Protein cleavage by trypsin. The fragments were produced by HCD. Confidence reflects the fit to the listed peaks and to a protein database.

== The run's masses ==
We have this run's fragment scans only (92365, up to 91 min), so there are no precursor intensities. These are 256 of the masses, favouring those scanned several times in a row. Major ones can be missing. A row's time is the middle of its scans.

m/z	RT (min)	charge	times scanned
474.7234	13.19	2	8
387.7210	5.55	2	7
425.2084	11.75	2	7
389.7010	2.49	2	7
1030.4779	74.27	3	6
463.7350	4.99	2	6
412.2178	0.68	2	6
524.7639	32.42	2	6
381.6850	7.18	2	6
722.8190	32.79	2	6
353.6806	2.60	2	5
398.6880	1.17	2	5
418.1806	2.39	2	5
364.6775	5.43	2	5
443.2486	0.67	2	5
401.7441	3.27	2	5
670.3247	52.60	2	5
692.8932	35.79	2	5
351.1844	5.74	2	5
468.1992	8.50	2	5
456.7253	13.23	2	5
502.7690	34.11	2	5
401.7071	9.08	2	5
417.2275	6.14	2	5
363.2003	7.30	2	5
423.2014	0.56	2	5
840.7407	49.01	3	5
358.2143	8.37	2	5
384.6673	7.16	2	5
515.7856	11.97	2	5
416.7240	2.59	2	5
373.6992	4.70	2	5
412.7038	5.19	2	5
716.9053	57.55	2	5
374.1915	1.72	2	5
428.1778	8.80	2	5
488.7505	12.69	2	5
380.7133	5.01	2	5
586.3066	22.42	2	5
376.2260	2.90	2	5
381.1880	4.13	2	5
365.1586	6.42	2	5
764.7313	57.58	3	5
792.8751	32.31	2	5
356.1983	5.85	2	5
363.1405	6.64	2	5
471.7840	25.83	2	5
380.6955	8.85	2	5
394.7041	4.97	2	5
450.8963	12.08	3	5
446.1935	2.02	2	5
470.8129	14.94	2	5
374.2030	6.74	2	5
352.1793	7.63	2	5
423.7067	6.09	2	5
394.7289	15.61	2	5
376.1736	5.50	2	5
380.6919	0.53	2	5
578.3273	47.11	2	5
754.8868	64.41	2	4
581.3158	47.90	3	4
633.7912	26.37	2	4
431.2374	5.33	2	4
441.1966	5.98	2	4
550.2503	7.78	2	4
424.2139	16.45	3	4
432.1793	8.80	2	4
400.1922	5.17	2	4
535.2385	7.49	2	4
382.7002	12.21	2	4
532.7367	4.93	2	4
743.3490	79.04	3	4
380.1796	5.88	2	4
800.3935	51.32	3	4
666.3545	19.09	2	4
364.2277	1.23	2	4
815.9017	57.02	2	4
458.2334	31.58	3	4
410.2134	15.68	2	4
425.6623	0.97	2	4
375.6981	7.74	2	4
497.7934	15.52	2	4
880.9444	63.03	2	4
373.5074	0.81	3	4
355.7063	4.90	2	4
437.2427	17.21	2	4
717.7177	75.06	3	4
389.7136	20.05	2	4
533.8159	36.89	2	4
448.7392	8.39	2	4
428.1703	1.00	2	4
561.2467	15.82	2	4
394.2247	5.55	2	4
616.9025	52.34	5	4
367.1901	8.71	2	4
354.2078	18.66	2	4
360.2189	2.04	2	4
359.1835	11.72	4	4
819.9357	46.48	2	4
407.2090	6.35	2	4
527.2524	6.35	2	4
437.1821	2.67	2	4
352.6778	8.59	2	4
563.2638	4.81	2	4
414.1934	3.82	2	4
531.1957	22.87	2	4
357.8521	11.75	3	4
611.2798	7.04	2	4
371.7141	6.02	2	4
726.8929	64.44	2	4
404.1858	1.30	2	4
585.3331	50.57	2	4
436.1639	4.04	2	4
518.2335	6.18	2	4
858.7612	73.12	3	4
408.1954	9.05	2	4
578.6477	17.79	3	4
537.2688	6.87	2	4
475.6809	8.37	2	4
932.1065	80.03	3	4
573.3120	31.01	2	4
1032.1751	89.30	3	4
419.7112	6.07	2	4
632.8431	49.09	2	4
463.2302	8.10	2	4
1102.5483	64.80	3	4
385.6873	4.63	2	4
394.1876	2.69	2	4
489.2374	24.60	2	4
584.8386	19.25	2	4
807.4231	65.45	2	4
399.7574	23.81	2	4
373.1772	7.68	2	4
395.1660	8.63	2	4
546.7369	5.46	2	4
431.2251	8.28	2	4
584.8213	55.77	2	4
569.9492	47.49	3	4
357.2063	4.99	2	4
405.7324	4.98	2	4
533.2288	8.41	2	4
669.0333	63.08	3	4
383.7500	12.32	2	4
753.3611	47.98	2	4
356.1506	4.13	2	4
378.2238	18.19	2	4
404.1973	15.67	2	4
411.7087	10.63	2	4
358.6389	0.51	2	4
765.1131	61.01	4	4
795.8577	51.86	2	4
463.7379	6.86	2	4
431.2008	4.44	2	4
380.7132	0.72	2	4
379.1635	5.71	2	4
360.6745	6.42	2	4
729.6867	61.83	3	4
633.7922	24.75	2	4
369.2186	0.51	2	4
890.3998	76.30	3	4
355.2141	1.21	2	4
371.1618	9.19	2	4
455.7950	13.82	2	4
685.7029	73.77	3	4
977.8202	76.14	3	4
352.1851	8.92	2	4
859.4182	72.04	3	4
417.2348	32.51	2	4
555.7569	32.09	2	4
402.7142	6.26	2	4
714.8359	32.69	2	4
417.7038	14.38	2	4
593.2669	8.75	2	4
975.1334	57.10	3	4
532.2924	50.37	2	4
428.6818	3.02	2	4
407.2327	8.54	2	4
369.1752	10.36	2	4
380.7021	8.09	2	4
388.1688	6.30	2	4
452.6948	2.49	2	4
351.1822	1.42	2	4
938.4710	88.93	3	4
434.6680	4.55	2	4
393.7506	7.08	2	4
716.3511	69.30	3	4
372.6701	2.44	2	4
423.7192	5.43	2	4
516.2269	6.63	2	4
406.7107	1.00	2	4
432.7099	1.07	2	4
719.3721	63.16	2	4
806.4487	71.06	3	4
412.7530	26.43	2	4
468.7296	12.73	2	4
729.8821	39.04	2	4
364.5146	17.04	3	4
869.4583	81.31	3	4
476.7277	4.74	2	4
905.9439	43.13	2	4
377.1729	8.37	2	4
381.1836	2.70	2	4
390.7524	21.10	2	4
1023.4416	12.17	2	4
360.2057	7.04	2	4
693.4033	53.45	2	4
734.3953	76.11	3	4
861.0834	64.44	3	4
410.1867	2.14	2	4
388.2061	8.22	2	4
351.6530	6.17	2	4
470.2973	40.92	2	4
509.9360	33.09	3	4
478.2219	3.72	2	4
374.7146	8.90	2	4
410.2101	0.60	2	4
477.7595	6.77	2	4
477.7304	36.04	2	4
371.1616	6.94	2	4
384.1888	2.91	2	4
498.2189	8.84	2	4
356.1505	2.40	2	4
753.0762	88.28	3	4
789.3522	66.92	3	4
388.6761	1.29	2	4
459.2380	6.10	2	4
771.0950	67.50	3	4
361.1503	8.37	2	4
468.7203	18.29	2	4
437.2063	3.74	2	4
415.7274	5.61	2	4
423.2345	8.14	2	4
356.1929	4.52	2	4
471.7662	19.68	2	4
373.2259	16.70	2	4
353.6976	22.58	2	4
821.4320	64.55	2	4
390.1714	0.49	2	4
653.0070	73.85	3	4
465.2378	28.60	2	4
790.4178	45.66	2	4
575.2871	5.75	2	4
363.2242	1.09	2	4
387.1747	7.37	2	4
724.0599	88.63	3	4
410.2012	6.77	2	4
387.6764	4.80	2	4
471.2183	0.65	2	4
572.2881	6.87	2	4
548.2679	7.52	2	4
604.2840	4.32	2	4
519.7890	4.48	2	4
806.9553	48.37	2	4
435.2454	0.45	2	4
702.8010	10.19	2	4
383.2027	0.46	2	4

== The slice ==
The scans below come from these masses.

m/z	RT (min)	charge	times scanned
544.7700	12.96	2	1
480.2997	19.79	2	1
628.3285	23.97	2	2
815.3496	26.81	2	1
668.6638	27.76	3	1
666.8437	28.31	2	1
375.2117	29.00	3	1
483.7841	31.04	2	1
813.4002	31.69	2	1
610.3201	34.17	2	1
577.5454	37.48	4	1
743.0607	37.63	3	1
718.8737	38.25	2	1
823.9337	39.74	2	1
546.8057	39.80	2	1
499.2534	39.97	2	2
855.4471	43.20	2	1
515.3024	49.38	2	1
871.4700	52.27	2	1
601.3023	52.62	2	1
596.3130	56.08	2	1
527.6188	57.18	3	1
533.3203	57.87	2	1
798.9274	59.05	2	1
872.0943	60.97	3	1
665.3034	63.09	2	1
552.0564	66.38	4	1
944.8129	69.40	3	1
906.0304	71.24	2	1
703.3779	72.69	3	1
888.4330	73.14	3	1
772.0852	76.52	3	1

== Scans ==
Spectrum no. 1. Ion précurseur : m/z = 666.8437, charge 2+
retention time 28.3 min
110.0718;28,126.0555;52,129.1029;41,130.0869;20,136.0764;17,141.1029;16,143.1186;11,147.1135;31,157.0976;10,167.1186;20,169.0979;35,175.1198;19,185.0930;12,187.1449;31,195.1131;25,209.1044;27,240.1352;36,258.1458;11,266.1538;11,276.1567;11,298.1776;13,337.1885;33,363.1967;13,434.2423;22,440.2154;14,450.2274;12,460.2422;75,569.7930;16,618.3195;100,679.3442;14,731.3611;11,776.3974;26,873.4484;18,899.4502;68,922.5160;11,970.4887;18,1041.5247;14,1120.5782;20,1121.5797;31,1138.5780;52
Plausible peptides:
1) PPPAAPAAAEPSEK (99%)
Annotation:
y1	147.1135
y2	276.1567
y4	460.2422
y7	731.3611
y9	899.4502
y9 2+	450.2274
y11	1041.5247
y12	1138.5780
y12 2+	569.7930
y13 2+	618.3195
b2	195.1131
b5	434.2423
b10	873.4484
y1-H2O	129.1029
y1-NH3	130.0869
y2-H2O	258.1458
a2	167.1186
PA-CO internal	141.1029
PS-CO internal	157.0976
PA internal	169.0979
PS internal	185.0930
PAA internal	240.1352
PPAA internal	337.1885
PAAAE internal	440.2154

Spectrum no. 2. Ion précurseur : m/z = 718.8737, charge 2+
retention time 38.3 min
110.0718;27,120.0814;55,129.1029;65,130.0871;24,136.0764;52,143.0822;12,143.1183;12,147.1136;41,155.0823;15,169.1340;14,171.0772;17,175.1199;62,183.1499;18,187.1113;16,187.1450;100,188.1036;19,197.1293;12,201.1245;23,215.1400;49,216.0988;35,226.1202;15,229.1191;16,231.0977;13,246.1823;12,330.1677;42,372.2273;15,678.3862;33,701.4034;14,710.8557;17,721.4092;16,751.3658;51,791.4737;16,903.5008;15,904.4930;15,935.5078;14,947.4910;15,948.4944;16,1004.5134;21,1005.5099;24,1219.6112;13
Plausible peptides:
1) NTSTNQIN[+0.9840]GFIVK (75%)
Annotation:
y1	147.1136
y2	246.1823
y6	678.3862
y7	791.4737
b2	216.0988
y1-H2O	129.1029
y1-NH3	130.0871
a2	188.1036
imm. F	120.0814

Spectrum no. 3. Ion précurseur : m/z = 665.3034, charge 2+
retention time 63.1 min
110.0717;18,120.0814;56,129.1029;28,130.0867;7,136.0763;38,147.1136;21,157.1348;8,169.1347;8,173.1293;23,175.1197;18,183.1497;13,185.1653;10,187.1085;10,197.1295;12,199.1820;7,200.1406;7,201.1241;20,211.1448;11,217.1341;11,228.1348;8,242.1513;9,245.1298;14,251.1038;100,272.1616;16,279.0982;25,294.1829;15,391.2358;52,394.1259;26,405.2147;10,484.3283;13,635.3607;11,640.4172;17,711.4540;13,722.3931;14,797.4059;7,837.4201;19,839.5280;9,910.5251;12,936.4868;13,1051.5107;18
Plausible peptides:
1) DYDVDSPFPFK (99%)
Annotation:
y1	147.1136
y2	294.1829
y3	391.2358
y5	635.3607
y6	722.3931
y7	837.4201
y8	936.4868
y9	1051.5107
b2	279.0982
b3	394.1259
y1-H2O	129.1029
y1-NH3	130.0867
a2	251.1038
PF-CO internal	217.1341
PF internal	245.1298
imm. F	120.0814
imm. Y	136.0763

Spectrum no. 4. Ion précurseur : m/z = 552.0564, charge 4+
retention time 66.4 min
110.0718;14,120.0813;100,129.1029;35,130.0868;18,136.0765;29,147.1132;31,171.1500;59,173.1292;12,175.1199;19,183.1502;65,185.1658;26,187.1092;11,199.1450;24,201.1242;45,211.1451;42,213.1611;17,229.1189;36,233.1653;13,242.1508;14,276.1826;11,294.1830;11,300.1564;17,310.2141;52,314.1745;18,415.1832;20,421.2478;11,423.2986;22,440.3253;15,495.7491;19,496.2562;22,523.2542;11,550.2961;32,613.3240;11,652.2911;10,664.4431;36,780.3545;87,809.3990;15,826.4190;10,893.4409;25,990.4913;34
Plausible peptides:
1) IVDWLASDFKKNEGIDLLK via the M+1 peak (60%)
Annotation:
y1	147.1132
b2	213.1611
y1-H2O	129.1029
y1-NH3	130.0868
b4-H2O	496.2562
a2	185.1658
imm. F	120.0813

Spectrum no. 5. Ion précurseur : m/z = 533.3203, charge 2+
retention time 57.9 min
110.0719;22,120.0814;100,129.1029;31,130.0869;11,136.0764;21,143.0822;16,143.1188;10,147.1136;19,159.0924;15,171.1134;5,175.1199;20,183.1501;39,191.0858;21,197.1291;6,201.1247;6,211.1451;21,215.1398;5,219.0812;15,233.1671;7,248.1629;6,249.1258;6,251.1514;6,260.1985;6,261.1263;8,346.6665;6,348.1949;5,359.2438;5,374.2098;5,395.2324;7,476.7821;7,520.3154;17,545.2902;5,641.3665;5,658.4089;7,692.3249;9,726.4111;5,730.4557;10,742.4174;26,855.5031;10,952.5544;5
Plausible peptides:
1) IPITFVFTK (99%)
Annotation:
y1	147.1136
y2	248.1629
y3	395.2324
y5	641.3665
y6	742.4174
y7	855.5031
y8	952.5544
y8 2+	476.7821
b2	211.1451
y1-H2O	129.1029
y1-NH3	130.0869
a2	183.1501
IT-H2O internal	197.1291
IT internal	215.1398
TF internal	249.1258
TFV internal	348.1949
imm. F	120.0814

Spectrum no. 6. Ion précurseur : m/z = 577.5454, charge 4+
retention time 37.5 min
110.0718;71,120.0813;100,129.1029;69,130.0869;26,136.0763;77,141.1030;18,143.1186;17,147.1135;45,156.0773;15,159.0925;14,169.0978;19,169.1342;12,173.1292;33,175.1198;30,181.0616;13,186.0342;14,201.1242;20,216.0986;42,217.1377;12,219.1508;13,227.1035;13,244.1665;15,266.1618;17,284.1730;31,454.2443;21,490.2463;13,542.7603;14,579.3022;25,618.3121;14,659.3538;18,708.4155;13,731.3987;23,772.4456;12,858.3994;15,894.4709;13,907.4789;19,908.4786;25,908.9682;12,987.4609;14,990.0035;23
Plausible peptides:
1) ISQYEGDRTKEDIIDFIHK (90%)
Annotation:
y1	147.1135
y2	284.1730
y5	659.3538
y6	772.4456
y16 2+	990.0035
b2	201.1242
y1-H2O	129.1029
y1-NH3	130.0869
y2-H2O	266.1618
a2	173.1292
SQ internal	216.0986
imm. H	110.0718
imm. F	120.0813
imm. Y	136.0763

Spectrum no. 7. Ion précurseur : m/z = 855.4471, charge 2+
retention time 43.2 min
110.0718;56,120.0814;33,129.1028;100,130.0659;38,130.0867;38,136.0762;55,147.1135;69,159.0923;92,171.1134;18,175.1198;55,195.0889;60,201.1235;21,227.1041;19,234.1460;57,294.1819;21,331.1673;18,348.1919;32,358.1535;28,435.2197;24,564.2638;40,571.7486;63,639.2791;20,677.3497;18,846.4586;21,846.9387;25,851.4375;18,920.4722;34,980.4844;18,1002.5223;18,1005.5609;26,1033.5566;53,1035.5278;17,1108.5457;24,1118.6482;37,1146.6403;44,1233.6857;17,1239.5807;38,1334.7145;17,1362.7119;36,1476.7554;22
Plausible peptides:
1) MFRPSLSTIISENSK (99%)
Annotation:
y1	147.1135
y2	234.1460
y3	348.1919
y5	564.2638
y6	677.3497
b3	435.2197
b8	920.4722
b9	1033.5566
b10	1146.6403
b12	1362.7119
b13	1476.7554
y1-H2O	129.1028
y1-NH3	130.0867
a9	1005.5609
a10	1118.6482
a12	1334.7145
prec-NH3 2+	846.9387
SL internal	201.1235
imm. F	120.0814

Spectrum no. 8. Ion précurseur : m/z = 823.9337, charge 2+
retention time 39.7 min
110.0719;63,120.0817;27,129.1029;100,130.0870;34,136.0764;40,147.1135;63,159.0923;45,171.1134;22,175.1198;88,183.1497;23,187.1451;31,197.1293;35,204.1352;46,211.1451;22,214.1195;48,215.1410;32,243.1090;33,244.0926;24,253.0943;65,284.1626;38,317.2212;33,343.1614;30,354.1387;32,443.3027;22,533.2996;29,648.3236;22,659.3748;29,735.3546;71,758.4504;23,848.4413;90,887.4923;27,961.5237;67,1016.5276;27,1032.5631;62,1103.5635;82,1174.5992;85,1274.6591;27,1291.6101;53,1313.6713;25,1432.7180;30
Plausible peptides:
1) LTSANQAILSDSELGK (99%)
Annotation:
y1	147.1135
y2	204.1352
y3	317.2212
y5	533.2996
y6	648.3236
y7	735.3546
y8	848.4413
y9	961.5237
y10	1032.5631
y12	1274.6591
b2	215.1410
y1-H2O	129.1029
y1-NH3	130.0870
b2-H2O	197.1293
b3-H2O	284.1626
a2	187.1451
LG internal	171.1134
NQ internal	243.1090

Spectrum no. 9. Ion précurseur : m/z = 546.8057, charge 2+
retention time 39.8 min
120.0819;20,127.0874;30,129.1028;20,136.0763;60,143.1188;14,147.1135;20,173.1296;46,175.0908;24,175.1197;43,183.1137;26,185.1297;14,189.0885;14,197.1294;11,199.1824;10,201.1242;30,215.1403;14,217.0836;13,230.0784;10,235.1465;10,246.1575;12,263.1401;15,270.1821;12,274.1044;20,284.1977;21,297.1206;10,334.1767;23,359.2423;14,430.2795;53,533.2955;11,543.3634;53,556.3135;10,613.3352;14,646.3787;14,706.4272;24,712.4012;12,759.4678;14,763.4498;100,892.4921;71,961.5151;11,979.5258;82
Plausible peptides:
1) LSEGYLALAR (99%)
Annotation:
y1	175.1197
y2	246.1575
y3	359.2423
y4	430.2795
y5	543.3634
y6	706.4272
y7	763.4498
y8	892.4921
y9	979.5258
b2	201.1242
y9-H2O	961.5151
b2-H2O	183.1137
a2	173.1296
LA internal	185.1297
SE-CO internal	189.0885
SE internal	217.0836
SEG internal	274.1044
GYL internal	334.1767
imm. Y	136.0763

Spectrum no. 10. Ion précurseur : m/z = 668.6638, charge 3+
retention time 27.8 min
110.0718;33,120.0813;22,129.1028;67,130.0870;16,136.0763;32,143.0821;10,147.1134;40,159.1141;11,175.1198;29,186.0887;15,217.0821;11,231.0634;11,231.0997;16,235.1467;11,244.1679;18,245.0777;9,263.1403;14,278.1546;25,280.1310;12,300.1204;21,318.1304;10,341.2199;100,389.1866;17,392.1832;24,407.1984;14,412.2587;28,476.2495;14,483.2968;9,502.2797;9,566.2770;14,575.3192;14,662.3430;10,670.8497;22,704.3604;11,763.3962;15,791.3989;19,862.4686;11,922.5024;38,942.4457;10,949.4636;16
Plausible peptides:
1) ANSYAVHGAALGTSEVEATR (90%)
Annotation:
y1	175.1198
y4	476.2495
y5	575.3192
y6	704.3604
y7	791.3989
y9	949.4636
b2	186.0887
b10	942.4457
TSE-H2O internal	300.1204
TSE internal	318.1304
imm. H	110.0718
imm. Y	136.0763

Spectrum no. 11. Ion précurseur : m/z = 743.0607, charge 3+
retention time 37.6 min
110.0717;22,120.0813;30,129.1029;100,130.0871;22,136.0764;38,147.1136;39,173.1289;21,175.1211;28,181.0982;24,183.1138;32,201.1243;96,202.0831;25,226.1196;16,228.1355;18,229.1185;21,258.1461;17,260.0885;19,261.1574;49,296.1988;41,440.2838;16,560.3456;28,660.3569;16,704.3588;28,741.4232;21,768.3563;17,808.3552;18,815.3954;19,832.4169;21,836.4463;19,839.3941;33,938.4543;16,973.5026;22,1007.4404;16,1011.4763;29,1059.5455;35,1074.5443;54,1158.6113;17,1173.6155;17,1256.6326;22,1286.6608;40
Plausible peptides:
1) AGISNLTGVQGAVNIQGEDQKK (90%)
Annotation:
y1	147.1136
y6	704.3588
y7	832.4169
y9	1059.5455
y10	1158.6113
y12	1286.6608
y16 2+	836.4463
y1-H2O	129.1029
y1-NH3	130.0871
y7-NH3	815.3954
GAV internal	228.1355
GIS internal	258.1461
Apparently also in the isolation window: LSLVTNAQGEVVEK/2 at m/z 743.91, with b2 201.1243, y6 660.3569, y9 973.5026, y10 1074.5443, y11 1173.6155

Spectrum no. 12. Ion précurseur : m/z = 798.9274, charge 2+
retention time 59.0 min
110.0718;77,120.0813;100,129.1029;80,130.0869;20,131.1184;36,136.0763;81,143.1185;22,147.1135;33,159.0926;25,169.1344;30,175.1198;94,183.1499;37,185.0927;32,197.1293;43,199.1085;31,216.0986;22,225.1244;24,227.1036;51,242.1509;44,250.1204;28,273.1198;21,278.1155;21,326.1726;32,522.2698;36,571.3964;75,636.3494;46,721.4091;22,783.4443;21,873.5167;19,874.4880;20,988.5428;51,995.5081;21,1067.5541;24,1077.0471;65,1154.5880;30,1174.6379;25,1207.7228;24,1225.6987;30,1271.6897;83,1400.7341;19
Plausible peptides:
1) VPEPSVDETIEILR (90%)
Annotation:
y1	175.1198
y7	873.5167
y8	988.5428
y10	1174.6379
y11	1271.6897
y11 2+	636.3494
y12	1400.7341
b2	197.1293
b3	326.1726
a2	169.1344

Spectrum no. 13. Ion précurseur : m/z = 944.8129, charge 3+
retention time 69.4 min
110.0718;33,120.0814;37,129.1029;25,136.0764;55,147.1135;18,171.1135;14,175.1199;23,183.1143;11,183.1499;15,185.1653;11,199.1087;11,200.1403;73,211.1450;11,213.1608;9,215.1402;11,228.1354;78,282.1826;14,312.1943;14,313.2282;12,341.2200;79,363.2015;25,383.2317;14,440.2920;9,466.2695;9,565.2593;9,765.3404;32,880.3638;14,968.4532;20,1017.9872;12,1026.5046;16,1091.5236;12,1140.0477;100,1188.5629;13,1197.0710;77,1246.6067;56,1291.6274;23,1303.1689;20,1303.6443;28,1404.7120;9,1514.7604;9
Plausible peptides:
1) NLLVNPFVNVVEETRLDDAESDTSR (90%)
Annotation:
y1	175.1199
y3	363.2015
y5	565.2593
y7	765.3404
y8	880.3638
y17 2+	968.4532
y18 2+	1017.9872
y19 2+	1091.5236
y20 2+	1140.0477
y21 2+	1197.0710
y22 2+	1246.6067
b2	228.1354
b3	341.2200
b4	440.2920
y21-NH3 2+	1188.5629
a2	200.1403
a3	313.2282
LV-CO internal	185.1653
LV internal	213.1608
imm. F	120.0814

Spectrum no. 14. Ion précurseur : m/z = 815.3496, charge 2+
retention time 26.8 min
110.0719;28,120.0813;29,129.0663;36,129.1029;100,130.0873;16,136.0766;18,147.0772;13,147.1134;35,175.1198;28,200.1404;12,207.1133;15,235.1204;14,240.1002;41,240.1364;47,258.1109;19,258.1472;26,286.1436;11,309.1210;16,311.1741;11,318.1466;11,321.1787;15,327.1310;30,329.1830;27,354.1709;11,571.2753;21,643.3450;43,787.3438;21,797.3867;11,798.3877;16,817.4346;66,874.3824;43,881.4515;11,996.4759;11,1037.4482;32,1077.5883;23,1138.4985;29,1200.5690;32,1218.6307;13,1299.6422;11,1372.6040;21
Plausible peptides:
1) EQSFTYSSESYSSK (99%)
Annotation:
y1	147.1134
y3	321.1787
y5	571.2753
y7	787.3438
y8	874.3824
y9	1037.4482
y10	1138.4985
y12	1372.6040
b2	258.1109
y1-H2O	129.1029
y1-NH3	130.0873
b2-H2O	240.1002
b3-H2O	327.1310
imm. F	120.0813
imm. Y	136.0766

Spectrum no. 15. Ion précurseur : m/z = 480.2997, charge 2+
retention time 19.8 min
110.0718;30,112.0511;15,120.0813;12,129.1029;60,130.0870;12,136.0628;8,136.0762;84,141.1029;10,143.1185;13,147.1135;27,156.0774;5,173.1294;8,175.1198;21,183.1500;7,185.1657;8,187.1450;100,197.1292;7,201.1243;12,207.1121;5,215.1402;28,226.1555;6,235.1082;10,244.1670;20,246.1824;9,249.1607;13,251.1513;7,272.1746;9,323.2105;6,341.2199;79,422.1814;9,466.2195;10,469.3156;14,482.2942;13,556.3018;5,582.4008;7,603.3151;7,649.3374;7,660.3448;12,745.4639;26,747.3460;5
Plausible peptides:
1) TLYIKPPK (99%)
Annotation:
y1	147.1135
y2	244.1670
y3	341.2199
y4	469.3156
y5	582.4008
y6	745.4639
b2	215.1402
y1-H2O	129.1029
y1-NH3	130.0870
y2-H2O	226.1555
y3-H2O	323.2105
b2-H2O	197.1292
a2	187.1450
imm. Y	136.0762

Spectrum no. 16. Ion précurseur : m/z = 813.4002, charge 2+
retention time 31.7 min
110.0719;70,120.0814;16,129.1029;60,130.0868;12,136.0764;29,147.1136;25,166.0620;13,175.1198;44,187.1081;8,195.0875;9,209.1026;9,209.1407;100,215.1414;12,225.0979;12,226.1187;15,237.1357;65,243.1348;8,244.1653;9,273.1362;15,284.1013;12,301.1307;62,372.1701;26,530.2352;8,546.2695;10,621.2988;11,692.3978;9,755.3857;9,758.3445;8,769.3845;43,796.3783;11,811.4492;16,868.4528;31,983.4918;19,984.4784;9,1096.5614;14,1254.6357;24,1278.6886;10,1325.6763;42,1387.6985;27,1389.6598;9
Plausible peptides:
1) YHASAIDVPGPEVDR (99%)
Annotation:
y1	175.1198
y7	769.3845
y8	868.4528
y9	983.4918
y10	1096.5614
y12	1254.6357
y13	1325.6763
b2	301.1307
b3	372.1701
b5	530.2352
b7	758.3445
a2	273.1362
HA internal	209.1026
imm. H	110.0719
imm. Y	136.0764

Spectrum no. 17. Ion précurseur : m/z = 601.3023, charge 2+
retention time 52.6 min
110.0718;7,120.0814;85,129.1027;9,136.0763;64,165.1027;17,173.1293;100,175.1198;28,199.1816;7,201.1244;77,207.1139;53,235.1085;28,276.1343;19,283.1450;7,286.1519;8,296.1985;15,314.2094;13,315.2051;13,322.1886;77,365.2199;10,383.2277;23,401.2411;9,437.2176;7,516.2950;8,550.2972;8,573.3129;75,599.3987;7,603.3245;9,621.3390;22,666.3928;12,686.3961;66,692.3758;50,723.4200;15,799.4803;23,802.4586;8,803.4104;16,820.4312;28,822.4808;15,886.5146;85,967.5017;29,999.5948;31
Plausible peptides:
1) AYFQAALDFR (99%)
Annotation:
y1	175.1198
y2	322.1886
y3	437.2176
y4	550.2972
y5	621.3390
y6	692.3758
y7	820.4312
y8	967.5017
b2	235.1085
y5-H2O	603.3245
y7-NH3	803.4104
a2	207.1139
FQ internal	276.1343
imm. F	120.0814
imm. Y	136.0763

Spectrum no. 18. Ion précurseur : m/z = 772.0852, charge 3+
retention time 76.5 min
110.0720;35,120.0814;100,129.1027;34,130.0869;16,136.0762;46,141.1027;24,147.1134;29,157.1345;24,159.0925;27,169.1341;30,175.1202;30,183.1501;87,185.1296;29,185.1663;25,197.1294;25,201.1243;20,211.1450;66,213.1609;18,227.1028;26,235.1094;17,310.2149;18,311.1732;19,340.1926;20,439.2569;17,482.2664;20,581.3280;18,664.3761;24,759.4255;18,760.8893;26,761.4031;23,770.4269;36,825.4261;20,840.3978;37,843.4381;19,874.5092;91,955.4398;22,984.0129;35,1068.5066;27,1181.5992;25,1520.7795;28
Plausible peptides:
1) ALVNMISNPVNSTVPIAAEVFK (85%)
Annotation:
y1	147.1134
y3 2+	197.1294
y6	664.3761
y8	874.5092
y11 2+	581.3280
b2	185.1296
b8	843.4381
y1-H2O	129.1027
y1-NH3	130.0869
b8-H2O	825.4261
b15-NH3	1520.7795
a2	157.1345
VPI internal	310.2149
NPV internal	311.1732
PIAAE internal	482.2664
imm. F	120.0814

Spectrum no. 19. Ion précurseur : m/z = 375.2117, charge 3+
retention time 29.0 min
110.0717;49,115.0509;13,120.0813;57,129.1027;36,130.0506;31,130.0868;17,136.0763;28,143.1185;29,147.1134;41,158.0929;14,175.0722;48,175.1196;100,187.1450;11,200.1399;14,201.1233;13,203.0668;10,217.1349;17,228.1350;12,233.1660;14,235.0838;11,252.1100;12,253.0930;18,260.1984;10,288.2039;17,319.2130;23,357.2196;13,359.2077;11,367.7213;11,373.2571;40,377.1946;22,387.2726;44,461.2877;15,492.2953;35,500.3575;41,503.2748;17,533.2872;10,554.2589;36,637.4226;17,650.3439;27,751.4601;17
Plausible peptides:
1) DSGLNHIVIR (99%)
Annotation:
y1	175.1196
y2	288.2039
y3	387.2726
y4	500.3575
y5	637.4226
y5 2+	319.2130
y6	751.4601
y8 2+	461.2877
b2	203.0668
y1-NH3	158.0929
y6-NH3 2+	367.7213
a2	175.0722
LN-CO internal	200.1399
LN internal	228.1350
NH internal	252.1100
imm. H	110.0717

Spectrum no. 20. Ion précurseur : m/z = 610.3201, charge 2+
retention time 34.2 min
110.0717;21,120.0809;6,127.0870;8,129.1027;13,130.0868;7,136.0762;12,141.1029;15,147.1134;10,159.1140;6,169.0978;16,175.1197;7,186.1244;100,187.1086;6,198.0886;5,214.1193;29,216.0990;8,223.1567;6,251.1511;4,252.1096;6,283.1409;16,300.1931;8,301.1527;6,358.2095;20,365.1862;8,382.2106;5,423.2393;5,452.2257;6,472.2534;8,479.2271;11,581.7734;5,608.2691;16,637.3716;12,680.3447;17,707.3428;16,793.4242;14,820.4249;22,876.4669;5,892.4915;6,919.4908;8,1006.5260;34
Plausible peptides:
1) NVSVLVENSMK (99%)
Annotation:
y1	147.1134
y3	365.1862
y4	479.2271
y5	608.2691
y6	707.3428
y7	820.4249
y8	919.4908
y9	1006.5260
b2	214.1193
b3	301.1527
y1-H2O	129.1027
y1-NH3	130.0868
b3-H2O	283.1409
b4-H2O	382.2106
a2	186.1244
VS-CO internal	159.1140
VS-H2O internal	169.0978
VS internal	187.1086
SVL internal	300.1931

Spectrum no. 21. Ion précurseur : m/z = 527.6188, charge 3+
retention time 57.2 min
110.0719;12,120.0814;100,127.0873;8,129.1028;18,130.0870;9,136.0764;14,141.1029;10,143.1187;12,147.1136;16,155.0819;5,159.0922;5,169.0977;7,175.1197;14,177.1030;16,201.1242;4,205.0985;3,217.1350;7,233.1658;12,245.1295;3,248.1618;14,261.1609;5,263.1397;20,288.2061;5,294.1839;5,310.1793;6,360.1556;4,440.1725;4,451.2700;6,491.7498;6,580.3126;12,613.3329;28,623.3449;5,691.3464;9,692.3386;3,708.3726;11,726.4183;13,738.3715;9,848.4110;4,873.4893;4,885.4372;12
Plausible peptides:
1) IDRLDIFQEYIR (50%)
2) LDRLDIFQEYIR (50%)
These differ only by I and L, which have the same mass.
Annotation for the leading candidate:
y1	175.1197
y2	288.2061
y3	451.2700
y4	580.3126
y5	708.3726
b5	613.3329
b6	726.4183
b7	873.4893
y5-NH3	691.3464
a2	201.1242
IF-CO internal	233.1658
IF internal	261.1609
imm. F	120.0814
imm. Y	136.0764

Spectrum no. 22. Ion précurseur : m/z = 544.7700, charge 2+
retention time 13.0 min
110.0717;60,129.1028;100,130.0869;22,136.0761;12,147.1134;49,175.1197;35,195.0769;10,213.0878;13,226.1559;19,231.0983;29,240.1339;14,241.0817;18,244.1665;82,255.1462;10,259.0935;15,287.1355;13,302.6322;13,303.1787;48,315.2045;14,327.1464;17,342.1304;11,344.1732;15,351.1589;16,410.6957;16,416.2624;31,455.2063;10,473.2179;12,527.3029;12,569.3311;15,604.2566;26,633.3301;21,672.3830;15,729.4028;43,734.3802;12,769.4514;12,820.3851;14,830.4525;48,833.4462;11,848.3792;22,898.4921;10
Plausible peptides:
1) EETGQQLGAR (99%)
Annotation:
y1	175.1197
y3	303.1787
y4	416.2624
y6	672.3830
y7	729.4028
y8	830.4525
b2	259.0935
b2-H2O	241.0817
b3-H2O	342.1304
a2	231.0983
TGQ internal	287.1355

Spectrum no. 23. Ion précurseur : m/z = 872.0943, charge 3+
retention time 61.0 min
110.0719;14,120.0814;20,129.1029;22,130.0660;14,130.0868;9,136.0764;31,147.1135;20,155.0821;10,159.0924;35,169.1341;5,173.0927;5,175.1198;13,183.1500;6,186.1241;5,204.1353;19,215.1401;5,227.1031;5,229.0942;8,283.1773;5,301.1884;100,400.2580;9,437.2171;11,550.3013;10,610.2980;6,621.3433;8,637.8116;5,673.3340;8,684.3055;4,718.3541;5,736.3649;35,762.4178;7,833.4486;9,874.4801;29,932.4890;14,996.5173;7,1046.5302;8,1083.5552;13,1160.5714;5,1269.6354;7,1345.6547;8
Plausible peptides:
1) LADHLADPVNNNAWSYATNFVPGK (99%)
Annotation:
y1	147.1135
y2	204.1353
y3	301.1884
y4	400.2580
y7	762.4178
y8	833.4486
y9	996.5173
y10	1083.5552
y11	1269.6354
b4	437.2171
b5	550.3013
b6	621.3433
b7	736.3649
b9	932.4890
b10	1046.5302
b11	1160.5714
b12 2+	637.8116
b13	1345.6547
b13 2+	673.3340
y1-H2O	129.1029
y1-NH3	130.0868
y2-H2O	186.1241
y3-H2O	283.1773
b7-H2O	718.3541
PG internal	155.0821
AT internal	173.0927
NN internal	229.0942
PVNNNA internal	610.2980
imm. H	110.0719
imm. F	120.0814
imm. Y	136.0764
imm. W	159.0924

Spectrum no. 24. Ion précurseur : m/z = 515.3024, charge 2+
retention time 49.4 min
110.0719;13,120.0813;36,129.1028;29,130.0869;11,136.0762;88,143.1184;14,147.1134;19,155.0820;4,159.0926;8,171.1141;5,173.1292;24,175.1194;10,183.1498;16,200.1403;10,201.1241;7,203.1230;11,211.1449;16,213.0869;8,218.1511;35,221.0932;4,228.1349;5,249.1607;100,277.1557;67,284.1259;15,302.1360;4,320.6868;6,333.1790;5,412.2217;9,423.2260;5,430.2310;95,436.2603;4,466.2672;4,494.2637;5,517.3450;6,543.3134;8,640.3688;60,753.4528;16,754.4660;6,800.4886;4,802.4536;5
Plausible peptides:
1) IYIPLPDAK (99%)
Annotation:
y1	147.1134
y2	218.1511
y3	333.1790
y4	430.2310
y5	543.3134
y6	640.3688
y6 2+	320.6868
y7	753.4528
b2	277.1557
y1-H2O	129.1028
y1-NH3	130.0869
y2-H2O	200.1403
y2-NH3	201.1241
y4-H2O	412.2217
a2	249.1607
IP-CO internal	183.1498
IP internal	211.1449
PD internal	213.0869
PDA internal	284.1259
PLPD internal	423.2260
PLPDA internal	494.2637
imm. Y	136.0762

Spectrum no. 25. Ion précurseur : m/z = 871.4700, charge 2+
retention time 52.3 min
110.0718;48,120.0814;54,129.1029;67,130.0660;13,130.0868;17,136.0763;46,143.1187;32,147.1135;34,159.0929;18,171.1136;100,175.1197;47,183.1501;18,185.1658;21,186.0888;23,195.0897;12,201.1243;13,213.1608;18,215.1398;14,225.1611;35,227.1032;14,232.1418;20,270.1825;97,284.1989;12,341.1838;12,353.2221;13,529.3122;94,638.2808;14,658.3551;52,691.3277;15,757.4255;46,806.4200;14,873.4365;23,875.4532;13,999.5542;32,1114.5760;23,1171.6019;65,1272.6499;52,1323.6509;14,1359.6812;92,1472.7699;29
Plausible peptides:
1) VAVLSTGDELVEPTVGR (99%)
Annotation:
y1	175.1197
y2	232.1418
y5	529.3122
y6	658.3551
y7	757.4255
y9	999.5542
y10	1114.5760
y11	1171.6019
y12	1272.6499
y13	1359.6812
y14	1472.7699
b2	171.1136
b3	270.1825
a2	143.1187
VL-CO internal	185.1658
LS internal	201.1243
VL internal	213.1608
EP internal	227.1032
AVL internal	284.1989

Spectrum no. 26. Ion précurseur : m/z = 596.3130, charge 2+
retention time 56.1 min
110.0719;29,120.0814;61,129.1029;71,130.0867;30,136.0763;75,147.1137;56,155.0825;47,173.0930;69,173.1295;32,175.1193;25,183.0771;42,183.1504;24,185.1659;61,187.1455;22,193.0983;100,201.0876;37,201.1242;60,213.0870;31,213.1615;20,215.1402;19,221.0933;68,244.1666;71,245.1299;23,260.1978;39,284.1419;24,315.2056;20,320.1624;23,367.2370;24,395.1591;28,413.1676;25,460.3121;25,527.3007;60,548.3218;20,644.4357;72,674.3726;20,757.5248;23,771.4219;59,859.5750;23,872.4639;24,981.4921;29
Plausible peptides:
1) GYVTPFPWPK (99%)
Annotation:
y1	147.1137
y2	244.1666
y4	527.3007
y5	674.3726
y6	771.4219
y7	872.4639
b2	221.0933
b3	320.1624
y1-H2O	129.1029
y1-NH3	130.0867
a2	193.0983
VT-CO internal	173.1295
VT internal	201.1242
PF internal	245.1299
PW internal	284.1419
imm. F	120.0814
imm. Y	136.0763

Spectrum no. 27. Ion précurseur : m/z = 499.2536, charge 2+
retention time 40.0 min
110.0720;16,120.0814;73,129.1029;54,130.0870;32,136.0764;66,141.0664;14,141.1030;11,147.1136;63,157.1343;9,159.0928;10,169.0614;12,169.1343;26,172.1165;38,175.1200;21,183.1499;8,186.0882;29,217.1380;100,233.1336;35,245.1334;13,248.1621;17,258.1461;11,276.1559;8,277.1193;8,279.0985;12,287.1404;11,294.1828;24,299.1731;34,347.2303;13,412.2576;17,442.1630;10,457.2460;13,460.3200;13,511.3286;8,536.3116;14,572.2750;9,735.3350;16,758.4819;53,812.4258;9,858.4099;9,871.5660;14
Plausible peptides:
1) ANFEFLEK (98%)
Annotation:
y1	147.1136
y2	276.1559
y4	536.3116
y6	812.4258
b2	186.0882
y1-H2O	129.1029
y1-NH3	130.0870
y2-H2O	258.1461
b2-NH3	169.0614
imm. F	120.0814

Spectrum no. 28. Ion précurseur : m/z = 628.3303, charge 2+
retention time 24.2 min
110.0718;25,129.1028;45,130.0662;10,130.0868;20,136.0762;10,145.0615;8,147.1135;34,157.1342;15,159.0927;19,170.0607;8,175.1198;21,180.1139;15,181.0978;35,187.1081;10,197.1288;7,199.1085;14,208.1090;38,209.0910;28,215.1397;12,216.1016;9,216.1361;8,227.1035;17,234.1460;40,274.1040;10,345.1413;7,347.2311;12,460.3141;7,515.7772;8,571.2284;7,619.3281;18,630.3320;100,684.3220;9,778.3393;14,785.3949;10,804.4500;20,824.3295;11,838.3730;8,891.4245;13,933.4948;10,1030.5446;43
Plausible peptides:
1) QPPESQELLSK (99%)
Annotation:
y1	147.1135
y2	234.1460
y3	347.2311
y4	460.3141
y7	804.4500
y8	933.4948
y9	1030.5446
y9 2+	515.7772
y1-H2O	129.1028
y1-NH3	130.0868
y2-H2O	216.1361
b2-H2O	208.1090
b2-NH3	209.0910
b7-H2O	778.3393
b8-H2O	891.4245
prec-H2O 2+	619.3281
PE-CO internal	199.1085
PE internal	227.1035
ESQ internal	345.1413
PESQEL internal	684.3220

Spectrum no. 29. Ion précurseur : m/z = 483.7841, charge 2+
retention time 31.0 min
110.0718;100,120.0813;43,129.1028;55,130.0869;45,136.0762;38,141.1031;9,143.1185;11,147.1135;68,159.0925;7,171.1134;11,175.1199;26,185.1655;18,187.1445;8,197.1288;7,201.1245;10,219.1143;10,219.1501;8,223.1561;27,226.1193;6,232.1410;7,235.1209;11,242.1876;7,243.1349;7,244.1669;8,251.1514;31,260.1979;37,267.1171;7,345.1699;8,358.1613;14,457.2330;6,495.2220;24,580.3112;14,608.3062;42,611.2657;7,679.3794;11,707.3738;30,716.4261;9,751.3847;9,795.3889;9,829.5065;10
Plausible peptides:
1) HLEDLVLK (99%)
Annotation:
y1	147.1135
y2	260.1979
y6	716.4261
y7	829.5065
b2	251.1514
b4	495.2220
b5	608.3062
b6	707.3738
y1-H2O	129.1028
y1-NH3	130.0869
y2-H2O	242.1876
a2	223.1561
a5	580.3112
a6	679.3794
LE internal	243.1349
LED internal	358.1613
EDLV internal	457.2330
imm. H	110.0718

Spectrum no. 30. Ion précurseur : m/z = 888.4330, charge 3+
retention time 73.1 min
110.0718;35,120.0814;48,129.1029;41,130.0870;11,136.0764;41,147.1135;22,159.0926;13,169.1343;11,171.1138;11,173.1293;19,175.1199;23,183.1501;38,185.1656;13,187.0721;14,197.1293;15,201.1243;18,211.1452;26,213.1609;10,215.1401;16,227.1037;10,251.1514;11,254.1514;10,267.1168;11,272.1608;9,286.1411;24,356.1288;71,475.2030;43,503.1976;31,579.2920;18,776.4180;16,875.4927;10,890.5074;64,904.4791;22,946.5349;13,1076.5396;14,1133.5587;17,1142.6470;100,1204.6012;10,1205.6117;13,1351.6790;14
Plausible peptides:
1) DAVILGSEDYAHWDVVEALPSYGR via the M+1 peak (45%)
Annotation:
y1	175.1199
y5	579.2920
y11	1205.6117
b2	187.0721
b3	286.1411
imm. H	110.0718
imm. Y	136.0764
imm. W	159.0926

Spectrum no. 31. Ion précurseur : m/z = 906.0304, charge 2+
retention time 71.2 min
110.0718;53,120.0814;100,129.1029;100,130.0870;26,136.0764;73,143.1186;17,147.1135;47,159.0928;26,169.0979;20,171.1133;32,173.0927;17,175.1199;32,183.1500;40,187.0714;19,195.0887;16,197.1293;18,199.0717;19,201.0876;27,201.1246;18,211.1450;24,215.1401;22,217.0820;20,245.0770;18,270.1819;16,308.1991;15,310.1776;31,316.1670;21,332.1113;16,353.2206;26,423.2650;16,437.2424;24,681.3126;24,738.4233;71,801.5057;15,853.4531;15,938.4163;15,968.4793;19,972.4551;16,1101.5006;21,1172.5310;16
Plausible peptides: no confident match

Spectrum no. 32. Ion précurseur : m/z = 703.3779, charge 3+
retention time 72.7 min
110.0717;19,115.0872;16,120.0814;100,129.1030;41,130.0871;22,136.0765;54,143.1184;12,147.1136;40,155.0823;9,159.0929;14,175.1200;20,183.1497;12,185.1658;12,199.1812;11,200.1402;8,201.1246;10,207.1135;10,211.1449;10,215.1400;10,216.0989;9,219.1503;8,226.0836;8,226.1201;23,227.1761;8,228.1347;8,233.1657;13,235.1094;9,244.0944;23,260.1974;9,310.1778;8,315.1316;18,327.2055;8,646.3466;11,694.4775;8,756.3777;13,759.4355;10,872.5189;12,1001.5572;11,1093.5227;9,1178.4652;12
Plausible peptides:
1) NEALGPAVQNLELLEEQLK (90%)
Annotation:
y1	147.1136
y2	260.1974
y5	646.3466
y6	759.4355
y7	872.5189
y8	1001.5572
b2	244.0944
b3	315.1316
y1-H2O	129.1030
y1-NH3	130.0871
b2-H2O	226.0836
a2	216.0989
GPA internal	226.1201

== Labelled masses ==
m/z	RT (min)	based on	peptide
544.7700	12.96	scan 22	EETGQQLGAR
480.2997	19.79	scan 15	TLYIKPPK
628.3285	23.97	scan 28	QPPESQELLSK
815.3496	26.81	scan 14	EQSFTYSSESYSSK
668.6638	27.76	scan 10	ANSYAVHGAALGTSEVEATR
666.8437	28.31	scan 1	PPPAAPAAAEPSEK
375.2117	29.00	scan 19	DSGLNHIVIR
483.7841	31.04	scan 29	HLEDLVLK
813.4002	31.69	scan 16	YHASAIDVPGPEVDR
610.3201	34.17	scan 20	NVSVLVENSMK
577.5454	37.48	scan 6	ISQYEGDRTKEDIIDFIHK
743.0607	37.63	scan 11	AGISNLTGVQGAVNIQGEDQKK
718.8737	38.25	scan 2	NTSTNQIN[+0.9840]GFIVK (uncertain)
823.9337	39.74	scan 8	LTSANQAILSDSELGK
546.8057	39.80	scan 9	LSEGYLALAR
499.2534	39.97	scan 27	ANFEFLEK
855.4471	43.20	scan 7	MFRPSLSTIISENSK
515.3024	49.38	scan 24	IYIPLPDAK
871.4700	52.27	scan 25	VAVLSTGDELVEPTVGR
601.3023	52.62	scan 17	AYFQAALDFR
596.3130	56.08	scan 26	GYVTPFPWPK
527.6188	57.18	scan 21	IDRLDIFQEYIR (I or L uncertain)
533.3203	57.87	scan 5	IPITFVFTK
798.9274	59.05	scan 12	VPEPSVDETIEILR
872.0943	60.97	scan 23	LADHLADPVNNNAWSYATNFVPGK
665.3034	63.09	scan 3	DYDVDSPFPFK
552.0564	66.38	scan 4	IVDWLASDFKKNEGIDLLK via the M+1 peak (uncertain)
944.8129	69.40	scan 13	NLLVNPFVNVVEETRLDDAESDTSR
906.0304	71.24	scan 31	unassigned
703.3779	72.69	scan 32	NEALGPAVQNLELLEEQLK
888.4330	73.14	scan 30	DAVILGSEDYAHWDVVEALPSYGR via the M+1 peak (only a guess)
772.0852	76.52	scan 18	ALVNMISNPVNSTVPIAAEVFK